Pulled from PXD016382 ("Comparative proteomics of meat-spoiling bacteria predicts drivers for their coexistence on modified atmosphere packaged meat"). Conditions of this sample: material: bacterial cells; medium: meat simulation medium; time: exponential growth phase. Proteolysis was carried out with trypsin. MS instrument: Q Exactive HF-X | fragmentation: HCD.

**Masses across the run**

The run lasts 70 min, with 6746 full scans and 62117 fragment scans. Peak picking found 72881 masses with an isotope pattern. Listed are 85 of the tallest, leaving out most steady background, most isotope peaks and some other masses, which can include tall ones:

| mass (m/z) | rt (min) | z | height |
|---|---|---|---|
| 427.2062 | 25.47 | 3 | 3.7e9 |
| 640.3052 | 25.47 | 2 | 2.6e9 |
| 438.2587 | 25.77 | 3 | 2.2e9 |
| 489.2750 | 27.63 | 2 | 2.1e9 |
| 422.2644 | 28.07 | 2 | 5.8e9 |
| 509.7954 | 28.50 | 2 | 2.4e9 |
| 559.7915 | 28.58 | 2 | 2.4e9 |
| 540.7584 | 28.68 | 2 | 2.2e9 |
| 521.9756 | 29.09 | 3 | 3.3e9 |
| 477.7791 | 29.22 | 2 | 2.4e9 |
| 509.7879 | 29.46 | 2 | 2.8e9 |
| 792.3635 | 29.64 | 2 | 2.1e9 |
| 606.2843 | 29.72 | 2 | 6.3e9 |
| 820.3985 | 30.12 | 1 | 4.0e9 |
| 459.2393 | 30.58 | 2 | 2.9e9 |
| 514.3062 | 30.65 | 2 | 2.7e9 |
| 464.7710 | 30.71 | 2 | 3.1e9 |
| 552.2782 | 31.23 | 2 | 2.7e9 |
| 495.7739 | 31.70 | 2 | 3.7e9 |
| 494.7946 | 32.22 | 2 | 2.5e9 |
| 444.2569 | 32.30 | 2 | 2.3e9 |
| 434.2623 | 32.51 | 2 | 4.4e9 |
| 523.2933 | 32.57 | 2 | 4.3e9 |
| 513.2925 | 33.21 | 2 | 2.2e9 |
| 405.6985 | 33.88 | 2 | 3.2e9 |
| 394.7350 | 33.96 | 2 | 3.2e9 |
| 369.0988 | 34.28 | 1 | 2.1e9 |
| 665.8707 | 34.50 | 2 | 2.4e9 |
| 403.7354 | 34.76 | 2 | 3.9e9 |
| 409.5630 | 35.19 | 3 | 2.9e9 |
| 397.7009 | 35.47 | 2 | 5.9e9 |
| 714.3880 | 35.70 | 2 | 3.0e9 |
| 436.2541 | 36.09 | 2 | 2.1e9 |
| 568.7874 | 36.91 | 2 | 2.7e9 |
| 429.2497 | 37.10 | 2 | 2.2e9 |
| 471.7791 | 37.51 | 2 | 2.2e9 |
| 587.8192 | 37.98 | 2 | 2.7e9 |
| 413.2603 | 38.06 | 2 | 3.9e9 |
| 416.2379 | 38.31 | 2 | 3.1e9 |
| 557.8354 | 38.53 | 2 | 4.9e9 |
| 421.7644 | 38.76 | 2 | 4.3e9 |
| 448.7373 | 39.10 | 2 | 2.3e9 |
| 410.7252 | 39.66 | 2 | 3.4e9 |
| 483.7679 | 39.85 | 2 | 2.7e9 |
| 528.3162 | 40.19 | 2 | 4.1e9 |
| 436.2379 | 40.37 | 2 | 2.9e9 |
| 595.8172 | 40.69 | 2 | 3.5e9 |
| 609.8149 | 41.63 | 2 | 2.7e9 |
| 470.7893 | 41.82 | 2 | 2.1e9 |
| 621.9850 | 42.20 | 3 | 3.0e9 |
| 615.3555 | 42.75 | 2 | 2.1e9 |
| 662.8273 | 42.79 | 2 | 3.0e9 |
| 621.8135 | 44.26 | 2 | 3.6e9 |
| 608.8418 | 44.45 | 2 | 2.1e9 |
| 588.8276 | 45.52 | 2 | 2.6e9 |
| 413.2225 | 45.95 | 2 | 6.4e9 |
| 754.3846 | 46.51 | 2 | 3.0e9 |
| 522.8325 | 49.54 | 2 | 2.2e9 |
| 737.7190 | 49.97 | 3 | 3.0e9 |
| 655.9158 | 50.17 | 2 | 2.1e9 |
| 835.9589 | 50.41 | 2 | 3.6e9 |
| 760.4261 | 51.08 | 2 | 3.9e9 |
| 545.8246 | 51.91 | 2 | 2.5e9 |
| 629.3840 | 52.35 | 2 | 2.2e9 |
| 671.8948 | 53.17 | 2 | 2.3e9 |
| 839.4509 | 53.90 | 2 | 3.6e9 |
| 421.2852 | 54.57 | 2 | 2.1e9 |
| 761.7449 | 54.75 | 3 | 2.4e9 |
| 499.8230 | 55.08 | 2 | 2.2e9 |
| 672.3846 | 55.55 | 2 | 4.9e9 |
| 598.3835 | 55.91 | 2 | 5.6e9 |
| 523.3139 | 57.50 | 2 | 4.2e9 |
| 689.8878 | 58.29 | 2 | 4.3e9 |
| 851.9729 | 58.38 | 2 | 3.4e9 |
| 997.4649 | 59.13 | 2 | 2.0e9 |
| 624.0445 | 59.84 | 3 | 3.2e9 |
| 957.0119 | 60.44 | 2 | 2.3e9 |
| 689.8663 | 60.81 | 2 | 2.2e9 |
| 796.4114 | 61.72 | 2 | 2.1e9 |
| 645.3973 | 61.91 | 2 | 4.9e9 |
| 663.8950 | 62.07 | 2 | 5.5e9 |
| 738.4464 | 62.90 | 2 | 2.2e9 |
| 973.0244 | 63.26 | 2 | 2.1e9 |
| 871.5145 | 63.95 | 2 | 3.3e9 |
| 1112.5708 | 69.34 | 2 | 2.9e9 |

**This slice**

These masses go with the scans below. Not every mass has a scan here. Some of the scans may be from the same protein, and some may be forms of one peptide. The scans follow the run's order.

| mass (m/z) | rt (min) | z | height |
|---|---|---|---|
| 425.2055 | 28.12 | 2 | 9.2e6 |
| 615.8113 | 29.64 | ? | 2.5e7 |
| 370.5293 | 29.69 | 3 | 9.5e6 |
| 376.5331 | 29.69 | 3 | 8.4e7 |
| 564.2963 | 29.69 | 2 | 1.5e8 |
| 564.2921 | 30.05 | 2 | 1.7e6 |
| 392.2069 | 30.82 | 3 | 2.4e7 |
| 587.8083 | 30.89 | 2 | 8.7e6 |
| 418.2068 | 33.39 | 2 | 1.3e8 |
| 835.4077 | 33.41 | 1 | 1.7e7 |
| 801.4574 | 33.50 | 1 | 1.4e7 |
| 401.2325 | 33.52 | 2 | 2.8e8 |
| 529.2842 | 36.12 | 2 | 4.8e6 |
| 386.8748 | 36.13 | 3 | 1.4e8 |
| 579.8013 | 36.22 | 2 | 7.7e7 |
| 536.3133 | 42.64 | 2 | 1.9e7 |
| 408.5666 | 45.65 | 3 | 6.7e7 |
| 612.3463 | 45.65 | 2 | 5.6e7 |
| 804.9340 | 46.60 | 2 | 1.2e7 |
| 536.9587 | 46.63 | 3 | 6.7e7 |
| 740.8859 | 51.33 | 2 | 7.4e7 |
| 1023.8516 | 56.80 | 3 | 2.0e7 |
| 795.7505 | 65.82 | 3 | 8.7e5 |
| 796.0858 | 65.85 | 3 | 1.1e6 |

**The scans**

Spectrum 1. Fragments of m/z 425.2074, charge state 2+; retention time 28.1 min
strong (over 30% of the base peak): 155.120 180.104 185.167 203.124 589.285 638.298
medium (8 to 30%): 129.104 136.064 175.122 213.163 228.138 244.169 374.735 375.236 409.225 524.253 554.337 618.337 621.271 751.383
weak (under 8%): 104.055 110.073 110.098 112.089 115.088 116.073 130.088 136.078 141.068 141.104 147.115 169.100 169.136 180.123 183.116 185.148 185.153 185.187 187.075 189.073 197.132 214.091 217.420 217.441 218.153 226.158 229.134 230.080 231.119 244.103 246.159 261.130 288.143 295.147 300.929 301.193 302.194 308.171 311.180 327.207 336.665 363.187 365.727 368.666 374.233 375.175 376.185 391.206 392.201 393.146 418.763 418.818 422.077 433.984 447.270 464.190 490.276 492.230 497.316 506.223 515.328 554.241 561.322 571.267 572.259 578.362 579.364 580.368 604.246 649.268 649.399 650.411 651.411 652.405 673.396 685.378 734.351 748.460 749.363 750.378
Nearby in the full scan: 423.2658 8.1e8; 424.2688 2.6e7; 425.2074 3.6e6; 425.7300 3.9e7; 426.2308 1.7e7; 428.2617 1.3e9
Fragment matches: 175.122 [y1 +R], 363.187 [y3 +GM], 492.230 [y4 +E], 589.285 [y5 +P], 295.147 [y5 2+], 368.666 [y6 2+ +M[+15.9949]], 261.130 [b2 +IM[+15.9949]], 572.259 [y5-NH3], 336.665 [y6-CH4SO 2+], 197.132 [b2-CH4SO], 104.055 [imm M], 112.089 [imm R-NH3]
Assignment: IM[+15.9949]PEGMR
Conf.: 0.90
Source protein: asparagine synthase (glutamine-hydrolyzing) (asnB, A0AAW8RFJ6)
Likely interfering peptide: VMGAVM[+15.9949]PK/2 at m/z 424.73, with 147.115 [y1], 231.119 [b2], 244.169 [y2], 288.143 [b3], 391.206 [y3], 490.276 [y4], 618.337 [y6]

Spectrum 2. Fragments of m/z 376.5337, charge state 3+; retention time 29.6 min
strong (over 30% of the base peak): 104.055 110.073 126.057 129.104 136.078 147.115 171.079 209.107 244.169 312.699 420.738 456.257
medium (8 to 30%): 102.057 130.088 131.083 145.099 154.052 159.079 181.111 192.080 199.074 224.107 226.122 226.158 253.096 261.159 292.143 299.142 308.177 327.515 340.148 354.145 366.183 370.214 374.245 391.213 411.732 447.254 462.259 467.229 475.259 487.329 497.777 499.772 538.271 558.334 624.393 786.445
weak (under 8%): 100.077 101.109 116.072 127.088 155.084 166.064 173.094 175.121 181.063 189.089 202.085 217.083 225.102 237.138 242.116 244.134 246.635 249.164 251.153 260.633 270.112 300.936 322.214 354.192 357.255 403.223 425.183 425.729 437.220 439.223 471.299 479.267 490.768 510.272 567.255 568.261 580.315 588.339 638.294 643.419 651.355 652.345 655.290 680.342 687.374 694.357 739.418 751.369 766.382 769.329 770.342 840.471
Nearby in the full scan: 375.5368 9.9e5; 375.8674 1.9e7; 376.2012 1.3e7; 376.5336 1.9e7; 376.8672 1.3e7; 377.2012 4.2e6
Fragment matches: 147.115 [y1 +K], 261.159 [y2 +N], 131.083 [y2 2+], 374.245 [y3 +I], 487.329 [y4 +L], 244.169 [y4 2+], 624.393 [y5 +H], 312.699 [y5 2+], 739.418 [y6 +D], 370.214 [y6 2+], 840.471 [y7 +T], 420.738 [y7 2+], 456.257 [y8 2+ +A], 499.772 [y9 2+ +S], 217.083 [b2 +ES], 129.104 [y1-H2O], 130.088 [y1-NH3], 244.134 [y2-NH3], 411.732 [y7-H2O 2+], 447.254 [y8-H2O 2+], 490.768 [y9-H2O 2+], 199.074 [b2-H2O], 270.112 [b3-H2O], 102.057 [a1], 189.089 [a2], 145.099 [internal-AT-CO], 155.084 [internal-AT-H2O], 159.079 [internal-SA], 173.094 [internal-AT], 225.102 [internal-DH-CO], 251.153 [internal-HL], 253.096 [internal-DH], 354.145 [internal-TDH], 366.183 [internal-DHL], 425.183 [internal-ATDH], 467.229 [internal-TDHL], 479.267 [internal-DHLI], 101.109 [imm K], 110.073 [imm H]
Assignment: ESATDHLINK
Conf.: 0.99
Source protein: asparagine synthase (glutamine-hydrolyzing) (asnB, A0AAW8RFJ6)

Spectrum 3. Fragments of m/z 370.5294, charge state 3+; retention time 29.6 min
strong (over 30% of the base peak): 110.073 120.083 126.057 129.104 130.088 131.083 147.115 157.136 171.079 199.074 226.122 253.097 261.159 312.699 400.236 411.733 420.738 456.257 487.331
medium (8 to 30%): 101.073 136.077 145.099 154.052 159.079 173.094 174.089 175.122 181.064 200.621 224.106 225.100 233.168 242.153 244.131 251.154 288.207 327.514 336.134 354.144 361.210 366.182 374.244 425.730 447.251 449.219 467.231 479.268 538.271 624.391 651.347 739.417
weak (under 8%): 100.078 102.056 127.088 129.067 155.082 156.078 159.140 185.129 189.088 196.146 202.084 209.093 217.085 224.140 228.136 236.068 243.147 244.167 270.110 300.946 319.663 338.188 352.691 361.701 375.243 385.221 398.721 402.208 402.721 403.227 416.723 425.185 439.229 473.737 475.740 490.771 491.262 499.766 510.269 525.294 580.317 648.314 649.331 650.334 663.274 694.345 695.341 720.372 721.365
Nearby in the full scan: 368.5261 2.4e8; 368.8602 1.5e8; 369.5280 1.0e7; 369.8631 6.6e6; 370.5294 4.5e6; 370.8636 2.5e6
Against scan 2, the neutral mass is about 18.01 Da lighter. Shared peaks include scan 2's y2, y2 2+, y3, y4, y4 2+, y5, y5 2+ and y6. Moved by the same mass, divided by the ion's charge: scan 2's y7 2+ to 411.733, y8 2+ to 447.251, y9 2+ to 490.771.
Fragment matches: 147.115 [y1 +K], 261.159 [y2 +N], 131.083 [y2 2+], 374.244 [y3 +I], 487.331 [y4 +L], 244.167 [y4 2+], 624.391 [y5 +H], 312.699 [y5 2+], 739.417 [y6 +D], 411.733 [y7 2+ +T[-18.0106]], 447.251 [y8 2+ +A], 490.771 [y9 2+ +S], 327.514 [y9 3+], 217.085 [b2 +ES], 129.104 [y1-H2O], 130.088 [y1-NH3], 243.147 [y2-H2O], 244.131 [y2-NH3], 361.210 [y6-H2O 2+], 361.701 [y6-NH3 2+], 199.074 [b2-H2O], 270.110 [b3-H2O], 102.056 [a1], 189.088 [a2], 336.134 [internal-T[-18.0106]DH], 366.182 [internal-DHL], 449.219 [internal-T[-18.0106]DHL], 479.268 [internal-DHLI], 110.073 [imm H]
Assignment: ESAT[-18.0106]DHLINK
Conf.: 0.55
Other contenders: ESATD[-18.0106]HLINK (confidence 0.15); ES[-18.0106]ATDHLINK (confidence 0.15); E[-18.0106]SATDHLINK (confidence 0.05)
Too few site-determining ions to place the modification firmly.
Source protein: asparagine synthase (glutamine-hydrolyzing) (asnB, A0AAW8RFJ6)

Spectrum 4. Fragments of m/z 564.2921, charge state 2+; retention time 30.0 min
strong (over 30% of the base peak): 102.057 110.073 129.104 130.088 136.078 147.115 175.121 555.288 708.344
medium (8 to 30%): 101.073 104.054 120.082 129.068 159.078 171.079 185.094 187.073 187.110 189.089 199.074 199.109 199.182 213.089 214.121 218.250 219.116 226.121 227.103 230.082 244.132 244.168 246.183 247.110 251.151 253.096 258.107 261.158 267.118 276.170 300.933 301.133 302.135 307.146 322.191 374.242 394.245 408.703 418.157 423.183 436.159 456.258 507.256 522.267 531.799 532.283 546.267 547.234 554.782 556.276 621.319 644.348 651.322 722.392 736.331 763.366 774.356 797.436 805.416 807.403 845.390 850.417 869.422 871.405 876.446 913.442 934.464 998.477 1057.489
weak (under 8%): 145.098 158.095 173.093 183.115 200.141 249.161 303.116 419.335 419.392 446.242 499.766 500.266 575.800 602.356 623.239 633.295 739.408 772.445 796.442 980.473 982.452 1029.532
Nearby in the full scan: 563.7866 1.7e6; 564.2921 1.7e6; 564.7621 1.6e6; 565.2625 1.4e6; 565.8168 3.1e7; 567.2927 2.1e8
The same neutral mass as scan 2, in a different charge state and at about the same time. Shared peaks include that scan's y1, y2, y3, y6, y8 2+ and y9 2+.
Fragment matches: 147.115 [y1 +K], 261.158 [y2 +N], 374.242 [y3 +I], 739.408 [y6 +DHL], 456.258 [y8 2+ +AT], 499.766 [y9 2+ +S], 129.104 [y1-H2O], 130.088 [y1-NH3], 244.132 [y2-NH3], 722.392 [y6-NH3], 199.074 [b2-H2O], 623.239 [b6-H2O], 736.331 [b7-H2O], 102.057 [a1], 189.089 [a2], 555.288 [precursor-H2O 2+], 110.073 [imm H], 500.266 [y9 2+ isotope]
Assignment: ESATDHLINK
Conf.: 0.85
Other contenders: something else (confidence 0.15)
Source protein: asparagine synthase (glutamine-hydrolyzing) (asnB, A0AAW8RFJ6)

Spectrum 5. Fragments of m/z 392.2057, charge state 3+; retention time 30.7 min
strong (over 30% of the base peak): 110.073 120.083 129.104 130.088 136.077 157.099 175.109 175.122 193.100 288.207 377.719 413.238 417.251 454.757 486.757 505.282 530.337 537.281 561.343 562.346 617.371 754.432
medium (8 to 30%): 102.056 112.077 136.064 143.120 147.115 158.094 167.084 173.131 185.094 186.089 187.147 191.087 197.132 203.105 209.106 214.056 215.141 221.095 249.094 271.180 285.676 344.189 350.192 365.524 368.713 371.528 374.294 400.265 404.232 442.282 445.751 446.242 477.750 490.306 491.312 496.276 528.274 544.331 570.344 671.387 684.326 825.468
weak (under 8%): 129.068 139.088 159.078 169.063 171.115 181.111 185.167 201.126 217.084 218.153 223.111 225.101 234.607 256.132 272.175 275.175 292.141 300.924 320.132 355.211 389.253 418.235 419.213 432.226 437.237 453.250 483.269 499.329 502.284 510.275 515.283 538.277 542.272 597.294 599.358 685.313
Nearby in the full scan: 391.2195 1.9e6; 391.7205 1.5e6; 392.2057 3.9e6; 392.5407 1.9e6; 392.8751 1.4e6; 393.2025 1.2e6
Fragment matches: 175.122 [y1 +R], 288.207 [y2 +L], 417.251 [y3 +E], 530.337 [y4 +L], 617.371 [y5 +S], 754.432 [y6 +H], 377.719 [y6 2+], 825.468 [y7 +A], 413.238 [y7 2+], 486.757 [y8 2+ +M[+15.9949]], 537.281 [y9 2+ +T], 203.105 [b2 +TT], 158.094 [y1-NH3], 271.180 [y2-NH3], 599.358 [y5-H2O], 368.713 [y6-H2O 2+], 404.232 [y7-H2O 2+], 454.757 [y8-CH4SO 2+], 477.750 [y8-H2O 2+], 505.282 [y9-CH4SO 2+], 528.274 [y9-H2O 2+], 185.094 [b2-H2O], 175.109 [a2], 320.132 [internal-TM[+15.9949]A], 102.056 [imm E], 110.073 [imm H]
Assignment: TTM[+15.9949]AHSLELR
Conf.: 0.99
Source protein: asparagine synthase (glutamine-hydrolyzing) (asnB, A0AAW8RFJ6)

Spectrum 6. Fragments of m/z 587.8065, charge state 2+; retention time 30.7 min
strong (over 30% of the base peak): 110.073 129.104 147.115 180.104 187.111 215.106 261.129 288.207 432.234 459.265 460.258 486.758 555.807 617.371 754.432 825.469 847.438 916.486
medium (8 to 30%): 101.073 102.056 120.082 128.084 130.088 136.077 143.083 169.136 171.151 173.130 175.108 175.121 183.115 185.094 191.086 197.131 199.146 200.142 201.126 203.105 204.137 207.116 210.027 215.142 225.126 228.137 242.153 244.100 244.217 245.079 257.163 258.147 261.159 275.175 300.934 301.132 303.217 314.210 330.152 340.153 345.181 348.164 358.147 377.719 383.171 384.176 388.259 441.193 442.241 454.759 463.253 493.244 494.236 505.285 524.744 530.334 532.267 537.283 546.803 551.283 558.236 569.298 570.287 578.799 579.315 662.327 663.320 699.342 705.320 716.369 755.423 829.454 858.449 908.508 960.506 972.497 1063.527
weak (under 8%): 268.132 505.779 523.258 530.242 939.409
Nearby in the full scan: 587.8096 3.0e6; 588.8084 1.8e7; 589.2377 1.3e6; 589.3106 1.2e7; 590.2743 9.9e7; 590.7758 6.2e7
Same neutral mass as scan 5, at another charge and at about the same time. Shared peaks include that scan's y2, y4, y5, y6, y6 2+, y7, y8 2+ and y9 2+.
Fragment matches: 175.121 [y1 +R], 288.207 [y2 +L], 530.334 [y4 +LE], 617.371 [y5 +S], 754.432 [y6 +H], 377.719 [y6 2+], 825.469 [y7 +A], 972.497 [y8 +M[+15.9949]], 486.758 [y8 2+], 537.283 [y9 2+ +T], 203.105 [b2 +TT], 558.236 [b5 +M[+15.9949]AH], 908.508 [y8-CH4SO], 454.759 [y8-CH4SO 2+], 505.285 [y9-CH4SO 2+], 185.094 [b2-H2O], 175.108 [a2], 530.242 [a5], 555.807 [precursor-CH4SO 2+], 578.799 [precursor-H2O 2+], 102.056 [imm E], 110.073 [imm H]
Assignment: TTM[+15.9949]AHSLELR
Conf.: 0.99
Source protein: asparagine synthase (glutamine-hydrolyzing) (asnB, A0AAW8RFJ6)

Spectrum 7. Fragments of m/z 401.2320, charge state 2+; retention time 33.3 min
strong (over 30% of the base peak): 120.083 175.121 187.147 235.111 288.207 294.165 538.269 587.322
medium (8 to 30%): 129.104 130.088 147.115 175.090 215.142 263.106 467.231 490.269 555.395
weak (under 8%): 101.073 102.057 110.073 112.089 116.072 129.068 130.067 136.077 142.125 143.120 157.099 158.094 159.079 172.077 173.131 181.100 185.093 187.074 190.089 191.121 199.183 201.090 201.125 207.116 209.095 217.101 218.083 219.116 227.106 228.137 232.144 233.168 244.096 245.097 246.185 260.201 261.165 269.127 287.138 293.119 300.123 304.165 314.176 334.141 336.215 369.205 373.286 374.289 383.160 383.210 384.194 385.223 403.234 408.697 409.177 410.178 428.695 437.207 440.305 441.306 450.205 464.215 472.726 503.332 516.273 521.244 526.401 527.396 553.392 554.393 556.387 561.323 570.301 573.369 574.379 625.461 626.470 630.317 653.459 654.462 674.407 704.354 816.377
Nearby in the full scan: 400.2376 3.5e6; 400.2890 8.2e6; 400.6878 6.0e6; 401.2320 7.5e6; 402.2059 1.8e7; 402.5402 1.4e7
Fragment matches: 175.121 [y1 +R], 288.207 [y2 +I], 403.234 [y3 +D], 490.269 [y4 +S], 587.322 [y5 +P], 294.165 [y5 2+], 215.142 [b2 +TL], 158.094 [y1-NH3], 385.223 [y3-H2O], 570.301 [y5-NH3], 187.147 [a2], 300.123 [internal-PSD], 112.089 [imm R-NH3]
Assignment: TLPSDIR
Conf.: 0.98
Source protein: asparagine synthase (glutamine-hydrolyzing) (asnB, A0AAW8RFJ6)

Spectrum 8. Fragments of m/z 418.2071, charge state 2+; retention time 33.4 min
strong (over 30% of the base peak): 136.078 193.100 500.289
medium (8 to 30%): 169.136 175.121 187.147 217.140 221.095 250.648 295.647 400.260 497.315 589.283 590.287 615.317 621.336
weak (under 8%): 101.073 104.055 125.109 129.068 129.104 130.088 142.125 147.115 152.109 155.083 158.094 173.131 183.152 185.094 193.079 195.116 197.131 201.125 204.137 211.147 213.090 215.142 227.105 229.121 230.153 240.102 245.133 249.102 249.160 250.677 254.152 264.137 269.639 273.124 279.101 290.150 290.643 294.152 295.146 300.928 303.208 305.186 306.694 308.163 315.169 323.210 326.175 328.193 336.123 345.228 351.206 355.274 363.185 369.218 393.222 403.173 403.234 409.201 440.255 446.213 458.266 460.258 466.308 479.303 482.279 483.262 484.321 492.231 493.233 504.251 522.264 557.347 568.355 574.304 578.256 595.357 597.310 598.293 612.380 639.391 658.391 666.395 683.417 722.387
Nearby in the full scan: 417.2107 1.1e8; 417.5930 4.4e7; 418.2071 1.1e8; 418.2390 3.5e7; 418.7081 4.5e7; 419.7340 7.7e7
Fragment matches: 175.121 [y1 +R], 290.150 [y2 +D], 403.234 [y3 +I], 500.289 [y4 +P], 250.648 [y4 2+], 615.317 [y5 +D], 308.163 [y5 2+], 221.095 [b2 +GY], 336.123 [b3 +D], 158.094 [y1-NH3], 273.124 [y2-NH3], 482.279 [y4-H2O], 483.262 [y4-NH3], 597.310 [y5-H2O], 598.293 [y5-NH3], 193.100 [a2], 409.201 [precursor-H2O 2+], 183.152 [internal-PI-CO], 185.094 [internal-DP-CO], 201.125 [internal-ID-CO], 211.147 [internal-PI], 213.090 [internal-DP], 229.121 [internal-ID], 279.101 [internal-YD], 326.175 [internal-DPI], 136.078 [imm Y]
Assignment: GYDPIDR
Conf.: 0.98
Source protein: asparagine synthase (glutamine-hydrolyzing) (asnB, A0AAW8RFJ6)
Likely interfering peptide: KLIEQAAPPGVK/3 at m/z 417.59, with 147.115 [y1], 303.208 [y3], 355.274 [b3], 400.260 [y4], 484.321 [b4], 497.315 [y5], 568.355 [y6], 612.380 [b5], 639.391 [y7], 683.417 [b6]

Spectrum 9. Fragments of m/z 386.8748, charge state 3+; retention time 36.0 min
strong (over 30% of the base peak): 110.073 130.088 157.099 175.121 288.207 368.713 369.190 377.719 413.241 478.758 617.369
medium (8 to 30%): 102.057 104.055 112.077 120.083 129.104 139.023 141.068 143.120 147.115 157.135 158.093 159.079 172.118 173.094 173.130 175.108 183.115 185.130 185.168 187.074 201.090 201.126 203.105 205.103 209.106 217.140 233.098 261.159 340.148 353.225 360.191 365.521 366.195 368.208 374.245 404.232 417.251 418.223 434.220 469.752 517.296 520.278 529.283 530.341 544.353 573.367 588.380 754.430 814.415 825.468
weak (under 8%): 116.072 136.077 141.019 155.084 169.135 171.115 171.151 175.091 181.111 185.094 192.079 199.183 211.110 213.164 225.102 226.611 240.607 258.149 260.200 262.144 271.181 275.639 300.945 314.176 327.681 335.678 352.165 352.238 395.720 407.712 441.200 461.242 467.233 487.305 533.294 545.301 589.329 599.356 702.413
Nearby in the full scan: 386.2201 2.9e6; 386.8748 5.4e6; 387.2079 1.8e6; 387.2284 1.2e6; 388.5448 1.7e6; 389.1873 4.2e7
Relative to scan 5, the neutral mass is about 15.99 Da lighter. Shared peaks include that scan's y2, y3, y4, y5, y6, y6 2+, y7 and y7 2+. Shifted by that mass, divided by the ion's charge: that scan's y8 2+ to 478.758, y9 2+ to 529.283.
Fragment matches: 175.121 [y1 +R], 288.207 [y2 +L], 417.251 [y3 +E], 530.341 [y4 +L], 617.369 [y5 +S], 754.430 [y6 +H], 377.719 [y6 2+], 825.468 [y7 +A], 413.241 [y7 2+], 478.758 [y8 2+ +M], 529.283 [y9 2+ +T], 203.105 [b2 +TT], 158.093 [y1-NH3], 271.181 [y2-NH3], 599.356 [y5-H2O], 368.713 [y6-H2O 2+], 404.232 [y7-H2O 2+], 469.752 [y8-H2O 2+], 520.278 [y9-H2O 2+], 185.094 [b2-H2O], 175.108 [a2], 173.130 [internal-SL-CO], 181.111 [internal-AH-CO], 183.115 [internal-SL-H2O], 201.126 [internal-SL], 205.103 [internal-TM-CO], 209.106 [internal-AH], 225.102 [internal-HS], 233.098 [internal-TM], 340.148 [internal-MAH], 441.200 [internal-TMAH], 467.233 [internal-HSLE], 102.057 [imm E], 104.055 [imm M], 110.073 [imm H]
Assignment: TTMAHSLELR
Conf.: 0.99
Source protein: asparagine synthase (glutamine-hydrolyzing) (asnB, A0AAW8RFJ6)

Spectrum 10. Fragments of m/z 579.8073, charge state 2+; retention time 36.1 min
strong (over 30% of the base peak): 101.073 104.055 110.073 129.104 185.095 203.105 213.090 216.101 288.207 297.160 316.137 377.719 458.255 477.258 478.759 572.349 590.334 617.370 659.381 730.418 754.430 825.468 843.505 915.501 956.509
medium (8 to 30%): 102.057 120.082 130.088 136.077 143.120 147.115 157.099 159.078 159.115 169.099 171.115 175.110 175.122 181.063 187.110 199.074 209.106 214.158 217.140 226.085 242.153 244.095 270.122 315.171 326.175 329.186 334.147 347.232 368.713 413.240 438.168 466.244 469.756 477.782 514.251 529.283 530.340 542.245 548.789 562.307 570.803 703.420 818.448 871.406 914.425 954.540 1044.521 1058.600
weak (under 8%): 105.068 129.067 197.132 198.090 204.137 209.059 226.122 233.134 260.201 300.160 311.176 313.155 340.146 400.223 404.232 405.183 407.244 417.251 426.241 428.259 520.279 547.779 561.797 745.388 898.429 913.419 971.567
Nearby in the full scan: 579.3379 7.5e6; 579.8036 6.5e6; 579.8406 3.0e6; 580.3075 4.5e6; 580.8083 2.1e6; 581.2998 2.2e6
Same neutral mass as scan 9, in a different charge state and at about the same time. Recurring here: that scan's y4, y5, y6, y6 2+, y7, y7 2+, y8 2+ and y9 2+.
Fragment matches: 175.122 [y1 +R], 288.207 [y2 +L], 417.251 [y3 +E], 530.340 [y4 +L], 617.370 [y5 +S], 754.430 [y6 +H], 377.719 [y6 2+], 825.468 [y7 +A], 413.240 [y7 2+], 956.509 [y8 +M], 478.759 [y8 2+], 529.283 [y9 2+ +T], 203.105 [b2 +TT], 334.147 [b3 +M], 405.183 [b4 +A], 542.245 [b5 +H], 871.406 [b8 +SLE], 400.223 [y3-NH3], 368.713 [y6-H2O 2+], 404.232 [y7-H2O 2+], 469.756 [y8-H2O 2+], 520.279 [y9-H2O 2+], 185.095 [b2-H2O], 316.137 [b3-H2O], 175.110 [a2], 514.251 [a5], 570.803 [precursor-H2O 2+], 340.146 [internal-MAH], 102.057 [imm E], 104.055 [imm M], 110.073 [imm H]
Assignment: TTMAHSLELR
Conf.: 0.99
Source protein: asparagine synthase (glutamine-hydrolyzing) (asnB, A0AAW8RFJ6)
Likely interfering peptide: VSQLASPQSLK/2 at m/z 579.34, with 147.115 [y1], 187.110 [b2], 260.201 [y2], 315.171 [b3], 347.232 [y3], 428.259 [b4], 572.349 [y5], 659.381 [y6], 730.418 [y7], 843.505 [y8], 971.567 [y9], 1058.600 [y10]

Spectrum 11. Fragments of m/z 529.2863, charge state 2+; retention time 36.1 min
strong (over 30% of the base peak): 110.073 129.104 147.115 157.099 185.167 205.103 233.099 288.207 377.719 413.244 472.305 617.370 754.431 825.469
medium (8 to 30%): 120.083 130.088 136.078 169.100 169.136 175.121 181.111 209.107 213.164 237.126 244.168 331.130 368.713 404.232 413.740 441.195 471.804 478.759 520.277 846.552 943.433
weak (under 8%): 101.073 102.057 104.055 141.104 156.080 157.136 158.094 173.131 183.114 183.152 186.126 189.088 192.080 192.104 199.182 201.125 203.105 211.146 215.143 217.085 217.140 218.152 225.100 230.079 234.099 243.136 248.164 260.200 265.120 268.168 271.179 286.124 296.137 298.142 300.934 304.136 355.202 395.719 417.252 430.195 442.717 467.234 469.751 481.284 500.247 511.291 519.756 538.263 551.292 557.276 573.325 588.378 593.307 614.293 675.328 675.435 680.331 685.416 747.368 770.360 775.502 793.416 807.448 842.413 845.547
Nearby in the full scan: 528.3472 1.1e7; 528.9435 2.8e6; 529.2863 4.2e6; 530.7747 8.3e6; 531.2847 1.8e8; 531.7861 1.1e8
Relative to scan 10, the neutral mass is about 101.04 Da lighter. Recurring here: scan 10's y1, y2, y3, y5, y6, y6 2+, y7 and y8 2+. Shifted by that mass: that scan's b3 to 233.099 (b2 here), b4 to 304.136 (b3 here), b5 to 441.195 (b4 here), b8 to 770.360 (b7 here).
Fragment matches: 175.121 [y1 +R], 288.207 [y2 +L], 417.252 [y3 +E], 617.370 [y5 +SL], 754.431 [y6 +H], 377.719 [y6 2+], 825.469 [y7 +A], 478.759 [y8 2+ +M], 233.099 [b2 +TM], 304.136 [b3 +A], 441.195 [b4 +H], 770.360 [b7 +SLE], 158.094 [y1-NH3], 271.179 [y2-NH3], 368.713 [y6-H2O 2+], 404.232 [y7-H2O 2+], 469.751 [y8-H2O 2+], 286.124 [b3-H2O], 205.103 [a2], 520.277 [precursor-H2O 2+], 173.131 [internal-SL-CO], 181.111 [internal-AH-CO], 183.114 [internal-SL-H2O], 201.125 [internal-SL], 209.107 [internal-AH], 215.143 [internal-LE-CO], 225.100 [internal-HS], 243.136 [internal-LE], 296.137 [internal-AHS], 467.234 [internal-HSLE], 102.057 [imm E], 104.055 [imm M], 110.073 [imm H]
Assignment: TMAHSLELR
Conf.: 0.99
Source protein: asparagine synthase (glutamine-hydrolyzing) (asnB, A0AAW8RFJ6)

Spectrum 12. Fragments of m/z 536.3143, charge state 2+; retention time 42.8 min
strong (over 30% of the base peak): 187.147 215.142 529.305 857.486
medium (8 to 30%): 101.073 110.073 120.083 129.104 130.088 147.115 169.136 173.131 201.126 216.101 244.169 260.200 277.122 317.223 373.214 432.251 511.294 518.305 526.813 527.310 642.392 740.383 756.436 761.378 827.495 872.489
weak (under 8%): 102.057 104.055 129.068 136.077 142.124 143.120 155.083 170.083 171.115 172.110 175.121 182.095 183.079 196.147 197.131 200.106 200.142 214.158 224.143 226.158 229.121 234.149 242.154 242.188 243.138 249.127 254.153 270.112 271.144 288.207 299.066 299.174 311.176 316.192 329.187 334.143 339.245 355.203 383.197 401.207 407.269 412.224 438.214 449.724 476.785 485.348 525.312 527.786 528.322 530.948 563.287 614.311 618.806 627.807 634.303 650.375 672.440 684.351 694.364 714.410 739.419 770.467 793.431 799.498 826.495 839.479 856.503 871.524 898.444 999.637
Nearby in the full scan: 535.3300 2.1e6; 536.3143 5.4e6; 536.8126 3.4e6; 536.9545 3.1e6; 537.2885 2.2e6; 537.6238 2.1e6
Fragment matches: 147.115 [y1 +K], 260.200 [y2 +L], 317.223 [y3 +G], 432.251 [y4 +N[+0.9840]], 529.305 [y5 +P], 642.392 [y6 +L], 756.436 [y7 +N], 857.486 [y8 +T], 215.142 [b2 +TL], 316.192 [b3 +T], 129.104 [y1-H2O], 130.088 [y1-NH3], 242.188 [y2-H2O], 839.479 [y8-H2O], 476.785 [y9-H2O 2+], 197.131 [b2-H2O], 412.224 [b4-H2O], 525.312 [b5-H2O], 187.147 [a2], 527.310 [precursor-H2O 2+], 143.120 [internal-GL-CO], 171.115 [internal-GL], 216.101 [internal-TN], 270.112 [internal-PN[+0.9840]G], 311.176 [internal-LTN-H2O], 329.187 [internal-LTN], 383.197 [internal-LPN[+0.9840]G]
Assignment: TLTNLPN[+0.9840]GLK
Conf.: 0.99
Source protein: asparagine synthase (glutamine-hydrolyzing) (asnB, A0AAW8RFJ6)

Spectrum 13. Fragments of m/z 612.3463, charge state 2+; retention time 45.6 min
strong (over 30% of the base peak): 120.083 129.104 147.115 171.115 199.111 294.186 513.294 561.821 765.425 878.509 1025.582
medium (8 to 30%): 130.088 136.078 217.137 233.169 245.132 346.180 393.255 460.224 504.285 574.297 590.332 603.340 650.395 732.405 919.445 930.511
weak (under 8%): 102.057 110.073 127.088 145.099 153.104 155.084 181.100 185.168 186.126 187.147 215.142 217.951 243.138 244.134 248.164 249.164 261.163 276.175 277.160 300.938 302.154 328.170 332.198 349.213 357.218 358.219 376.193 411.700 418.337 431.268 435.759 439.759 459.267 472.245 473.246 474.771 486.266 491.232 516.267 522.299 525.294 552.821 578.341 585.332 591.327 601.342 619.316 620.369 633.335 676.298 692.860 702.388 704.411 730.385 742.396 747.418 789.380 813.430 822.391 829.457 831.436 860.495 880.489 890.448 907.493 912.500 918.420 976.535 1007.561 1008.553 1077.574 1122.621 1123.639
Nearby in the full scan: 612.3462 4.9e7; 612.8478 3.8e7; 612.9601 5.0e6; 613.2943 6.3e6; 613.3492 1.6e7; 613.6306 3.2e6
Fragment matches: 147.115 [y1 +K], 294.186 [y2 +F], 393.255 [y3 +V], 522.299 [y4 +E], 650.395 [y5 +K], 765.425 [y6 +D], 878.509 [y7 +L], 439.759 [y7 2+], 1025.582 [y8 +F], 513.294 [y8 2+], 561.821 [y9 2+ +P], 199.111 [b2 +TP], 346.180 [b3 +F], 459.267 [b4 +L], 574.297 [b5 +D], 702.388 [b6 +K], 831.436 [b7 +E], 930.511 [b8 +V], 1077.574 [b9 +F], 129.104 [y1-H2O], 130.088 [y1-NH3], 276.175 [y2-H2O], 277.160 [y2-NH3], 504.285 [y4-H2O], 747.418 [y6-H2O], 860.495 [y7-H2O], 1007.561 [y8-H2O], 1008.553 [y8-NH3], 552.821 [y9-H2O 2+], 181.100 [b2-H2O], 328.170 [b3-H2O], 813.430 [b7-H2O], 912.500 [b8-H2O], 171.115 [a2], 603.340 [precursor-H2O 2+], 217.137 [internal-PF-CO], 233.169 [internal-FL-CO], 244.134 [internal-DK], 245.132 [internal-PF], 261.163 [internal-FL], 357.218 [internal-LDK], 358.219 [internal-PFL], 376.193 [internal-FLD], 472.245 [internal-DKEV], 473.246 [internal-PFLD], 486.266 [internal-LDKE], 601.342 [internal-PFLDK], 730.385 [internal-PFLDKE], 102.057 [imm E], 120.083 [imm F]
Assignment: TPFLDKEVFK
Conf.: 0.99
Source protein: asparagine synthase (glutamine-hydrolyzing) (asnB, A0AAW8RFJ6)

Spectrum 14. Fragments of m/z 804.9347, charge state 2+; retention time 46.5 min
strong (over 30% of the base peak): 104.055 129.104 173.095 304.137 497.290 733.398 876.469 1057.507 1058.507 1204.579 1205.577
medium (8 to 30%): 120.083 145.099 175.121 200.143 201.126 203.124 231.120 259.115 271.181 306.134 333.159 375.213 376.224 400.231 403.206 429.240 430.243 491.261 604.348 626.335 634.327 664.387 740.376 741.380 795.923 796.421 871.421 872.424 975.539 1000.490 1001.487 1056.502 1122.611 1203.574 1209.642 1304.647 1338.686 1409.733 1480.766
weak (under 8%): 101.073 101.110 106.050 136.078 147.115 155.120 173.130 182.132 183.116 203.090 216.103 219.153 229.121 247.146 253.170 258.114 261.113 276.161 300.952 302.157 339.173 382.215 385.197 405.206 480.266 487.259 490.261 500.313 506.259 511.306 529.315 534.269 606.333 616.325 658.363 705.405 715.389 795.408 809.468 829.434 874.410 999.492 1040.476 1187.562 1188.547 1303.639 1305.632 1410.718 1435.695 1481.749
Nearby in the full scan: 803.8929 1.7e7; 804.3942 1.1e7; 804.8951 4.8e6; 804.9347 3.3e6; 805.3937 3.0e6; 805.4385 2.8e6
Fragment matches: 175.121 [y1 +R], 664.387 [y5], 876.469 [y7 +PD], 975.539 [y8 +V], 1122.611 [y9 +F], 1209.642 [y10 +S], 1338.686 [y11 +E], 1409.733 [y12 +A], 1480.766 [y13 +A], 200.143 [b2 +KA], 271.181 [b3 +A], 487.259 [b5 +ES], 634.327 [b6 +F], 733.398 [b7 +V], 182.132 [b2-H2O], 183.116 [b2-NH3], 253.170 [b3-H2O], 382.215 [b4-H2O], 715.389 [b7-H2O], 101.110 [a1], 606.333 [a6], 705.405 [a7], 795.923 [precursor-H2O 2+], 796.421 [precursor-NH3 2+], 120.083 [imm F], 136.078 [imm Y]
Assignment: KAAESFVPDNVLYR
Conf.: 0.99
Source protein: asparagine synthase (glutamine-hydrolyzing) (asnB, A0AAW8RFJ6)
Likely interfering peptide: TAMVFGQMNEPPGAR/2 at m/z 803.39, with 173.095 [b2], 304.137 [b3], 403.206 [b4], 497.290 [y5], 626.335 [y6], 740.376 [y7], 871.421 [y8], 1056.502 [y10], 1203.574 [y11]

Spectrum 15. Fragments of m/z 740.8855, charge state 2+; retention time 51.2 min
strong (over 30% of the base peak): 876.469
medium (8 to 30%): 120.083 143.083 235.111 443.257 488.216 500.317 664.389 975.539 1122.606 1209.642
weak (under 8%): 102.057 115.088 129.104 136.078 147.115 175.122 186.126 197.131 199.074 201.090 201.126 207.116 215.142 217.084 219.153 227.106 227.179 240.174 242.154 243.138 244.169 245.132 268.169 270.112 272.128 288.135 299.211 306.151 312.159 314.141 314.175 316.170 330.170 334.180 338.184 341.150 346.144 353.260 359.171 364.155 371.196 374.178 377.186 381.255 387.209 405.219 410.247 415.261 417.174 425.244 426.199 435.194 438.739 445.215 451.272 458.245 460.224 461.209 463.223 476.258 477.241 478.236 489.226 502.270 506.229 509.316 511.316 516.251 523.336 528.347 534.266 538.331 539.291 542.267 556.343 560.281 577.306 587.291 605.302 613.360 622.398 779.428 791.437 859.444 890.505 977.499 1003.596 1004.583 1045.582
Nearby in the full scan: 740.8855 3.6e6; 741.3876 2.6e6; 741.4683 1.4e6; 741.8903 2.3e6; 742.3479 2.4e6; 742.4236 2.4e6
Relative to scan 14, the neutral mass is about 128.10 Da lighter. Shared peaks include scan 14's y1, y5, y7, y8, y9 and y10. Shifted by that mass: scan 14's b3 to 143.083 (b2 here), b6 to 506.229 (b5 here), b7 to 605.302 (b6 here).
Fragment matches: 175.122 [y1 +R], 338.184 [y2 +Y], 451.272 [y3 +L], 664.389 [y5 +NV], 876.469 [y7 +PD], 438.739 [y7 2+], 975.539 [y8 +V], 1122.606 [y9 +F], 1209.642 [y10 +S], 143.083 [b2 +AA], 272.128 [b3 +E], 506.229 [b5 +SF], 605.302 [b6 +V], 859.444 [y7-NH3], 341.150 [b4-H2O], 488.216 [b5-H2O], 587.291 [b6-H2O], 115.088 [a2], 478.236 [a5], 577.306 [a6], 197.131 [internal-VP], 199.074 [internal-ES-H2O], 201.090 [internal-AE], 207.116 [internal-SF-CO], 217.084 [internal-ES], 235.111 [internal-SF], 312.159 [internal-VPD], 316.170 [internal-SFV-H2O], 334.180 [internal-SFV], 346.144 [internal-ESF-H2O], 364.155 [internal-ESF], 435.194 [internal-AESF], 463.223 [internal-ESFV], 539.291 [internal-PDNVL], 102.057 [imm E], 120.083 [imm F], 136.078 [imm Y]
Assignment: AAESFVPDNVLYR
Conf.: 0.99
Source protein: asparagine synthase (glutamine-hydrolyzing) (asnB, A0AAW8RFJ6)

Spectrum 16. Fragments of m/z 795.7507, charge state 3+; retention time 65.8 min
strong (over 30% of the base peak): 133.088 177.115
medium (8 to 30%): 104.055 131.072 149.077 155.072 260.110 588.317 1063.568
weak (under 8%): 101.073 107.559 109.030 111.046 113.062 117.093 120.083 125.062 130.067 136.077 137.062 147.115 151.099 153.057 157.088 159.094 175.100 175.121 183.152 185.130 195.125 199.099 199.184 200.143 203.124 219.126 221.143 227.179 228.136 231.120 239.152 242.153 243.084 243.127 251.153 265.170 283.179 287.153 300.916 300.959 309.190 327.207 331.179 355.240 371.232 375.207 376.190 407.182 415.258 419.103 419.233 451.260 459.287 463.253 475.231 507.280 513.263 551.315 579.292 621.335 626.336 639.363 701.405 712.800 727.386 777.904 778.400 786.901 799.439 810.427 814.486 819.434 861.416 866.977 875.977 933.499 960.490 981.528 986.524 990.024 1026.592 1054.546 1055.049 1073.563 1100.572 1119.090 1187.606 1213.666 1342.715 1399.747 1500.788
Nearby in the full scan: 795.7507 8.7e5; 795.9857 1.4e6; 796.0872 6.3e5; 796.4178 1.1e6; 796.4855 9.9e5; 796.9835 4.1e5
Fragment matches: 175.121 [y1 +R], 475.231 [y4 +NAD], 588.317 [y5 +L], 701.405 [y6 +L], 814.486 [y7 +L], 1100.572 [y10 +NGD], 1213.666 [y11 +L], 1399.747 [y12 +W], 1500.788 [y13 +T], 819.434 [y14 2+ +H], 875.977 [y15 2+ +I], 933.499 [y16 2+ +D], 990.024 [y17 2+ +I], 1063.568 [y18 2+ +F], 260.110 [b2 +MQ], 407.182 [b3 +F], 810.427 [y14-H2O 2+], 866.977 [y15-H2O 2+], 981.528 [y17-NH3 2+], 1055.049 [y18-NH3 2+], 1119.090 [y19-NH3 2+], 243.084 [b2-NH3], 376.190 [internal-FID], 101.073 [imm Q], 104.055 [imm M], 120.083 [imm F], 159.094 [imm W]
Assignment: MQFIDIHTWLNGDLLLNADR
Conf.: 0.99
Source protein: asparagine synthase (glutamine-hydrolyzing) (asnB, A0AAW8RFJ6)

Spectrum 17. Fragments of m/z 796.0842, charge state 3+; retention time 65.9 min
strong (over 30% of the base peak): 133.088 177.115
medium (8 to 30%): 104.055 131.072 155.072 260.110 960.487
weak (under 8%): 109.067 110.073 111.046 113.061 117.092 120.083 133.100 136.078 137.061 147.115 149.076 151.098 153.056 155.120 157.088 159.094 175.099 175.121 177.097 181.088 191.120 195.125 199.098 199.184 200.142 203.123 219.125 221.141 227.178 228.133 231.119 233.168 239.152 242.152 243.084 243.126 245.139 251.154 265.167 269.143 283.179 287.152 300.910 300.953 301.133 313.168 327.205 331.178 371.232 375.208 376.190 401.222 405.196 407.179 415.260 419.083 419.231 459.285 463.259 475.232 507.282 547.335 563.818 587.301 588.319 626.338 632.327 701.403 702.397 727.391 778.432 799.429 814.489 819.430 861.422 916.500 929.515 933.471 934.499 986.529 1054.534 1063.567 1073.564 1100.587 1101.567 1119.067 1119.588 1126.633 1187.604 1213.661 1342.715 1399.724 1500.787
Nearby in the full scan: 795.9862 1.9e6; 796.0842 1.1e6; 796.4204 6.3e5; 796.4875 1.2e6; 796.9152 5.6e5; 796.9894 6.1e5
Fragment matches: 175.121 [y1 +R], 475.232 [y4 +NAD], 588.319 [y5 +L], 701.403 [y6 +L], 814.489 [y7 +L], 929.515 [y8 +D], 986.529 [y9 +G], 1100.587 [y10 +N], 1213.661 [y11 +L], 1500.787 [y13 +TW], 819.430 [y14 2+ +H], 1063.567 [y18 2+], 260.110 [b2 +MQ], 407.179 [b3 +F], 137.061 [y2-NH3 2+], 1119.067 [y19-NH3 2+], 243.084 [b2-NH3], 376.190 [internal-FID], 401.222 [internal-TWL], 104.055 [imm M], 110.073 [imm H], 120.083 [imm F], 159.094 [imm W]
Assignment: MQFIDIHTWLNGDLLLNADR selected as M+1
Conf.: 0.99
Source protein: asparagine synthase (glutamine-hydrolyzing) (asnB, A0AAW8RFJ6)

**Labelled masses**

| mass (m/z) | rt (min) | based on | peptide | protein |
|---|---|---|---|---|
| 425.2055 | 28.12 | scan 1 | IM[+15.9949]PEGMR | asnB |
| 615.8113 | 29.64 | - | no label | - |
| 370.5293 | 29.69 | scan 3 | ESAT[-18.0106]DHLINK (site uncertain) | asnB |
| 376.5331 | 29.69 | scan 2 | ESATDHLINK | asnB |
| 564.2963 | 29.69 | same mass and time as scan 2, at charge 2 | ESATDHLINK | asnB |
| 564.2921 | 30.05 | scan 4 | ESATDHLINK | asnB |
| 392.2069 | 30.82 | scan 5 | TTM[+15.9949]AHSLELR | asnB |
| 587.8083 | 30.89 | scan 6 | TTM[+15.9949]AHSLELR | asnB |
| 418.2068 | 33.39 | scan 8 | GYDPIDR | asnB |
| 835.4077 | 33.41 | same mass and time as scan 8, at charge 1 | GYDPIDR | asnB |
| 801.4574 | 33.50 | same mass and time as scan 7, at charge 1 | TLPSDIR | asnB |
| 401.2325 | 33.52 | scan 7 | TLPSDIR | asnB |
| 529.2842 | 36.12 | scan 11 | TMAHSLELR | asnB |
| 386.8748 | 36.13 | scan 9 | TTMAHSLELR | asnB |
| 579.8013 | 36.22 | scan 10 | TTMAHSLELR | asnB |
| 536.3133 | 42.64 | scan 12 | TLTNLPN[+0.9840]GLK | asnB |
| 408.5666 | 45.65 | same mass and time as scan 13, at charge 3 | TPFLDKEVFK | asnB |
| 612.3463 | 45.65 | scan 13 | TPFLDKEVFK | asnB |
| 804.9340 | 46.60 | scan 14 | KAAESFVPDNVLYR | asnB |
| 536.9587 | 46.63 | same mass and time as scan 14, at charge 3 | KAAESFVPDNVLYR | asnB |
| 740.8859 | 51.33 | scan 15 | AAESFVPDNVLYR | asnB |
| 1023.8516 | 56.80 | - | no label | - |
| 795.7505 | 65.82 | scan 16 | MQFIDIHTWLNGDLLLNADR | asnB |
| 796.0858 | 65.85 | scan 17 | MQFIDIHTWLNGDLLLNADR selected as M+1 | asnB |

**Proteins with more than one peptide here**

- Scans 1, 2, 3, 4, 5, 6, 7, 8, 9, 10, 11, 12, 13, 14, 15, 16 and 17: 11 peptides of asparagine synthase (glutamine-hydrolyzing) (asnB, A0AAW8RFJ6). These scans cover residues 384-393, 402-408, 462-508, 512-518, 530-543 and 570-579 of its 625 residues.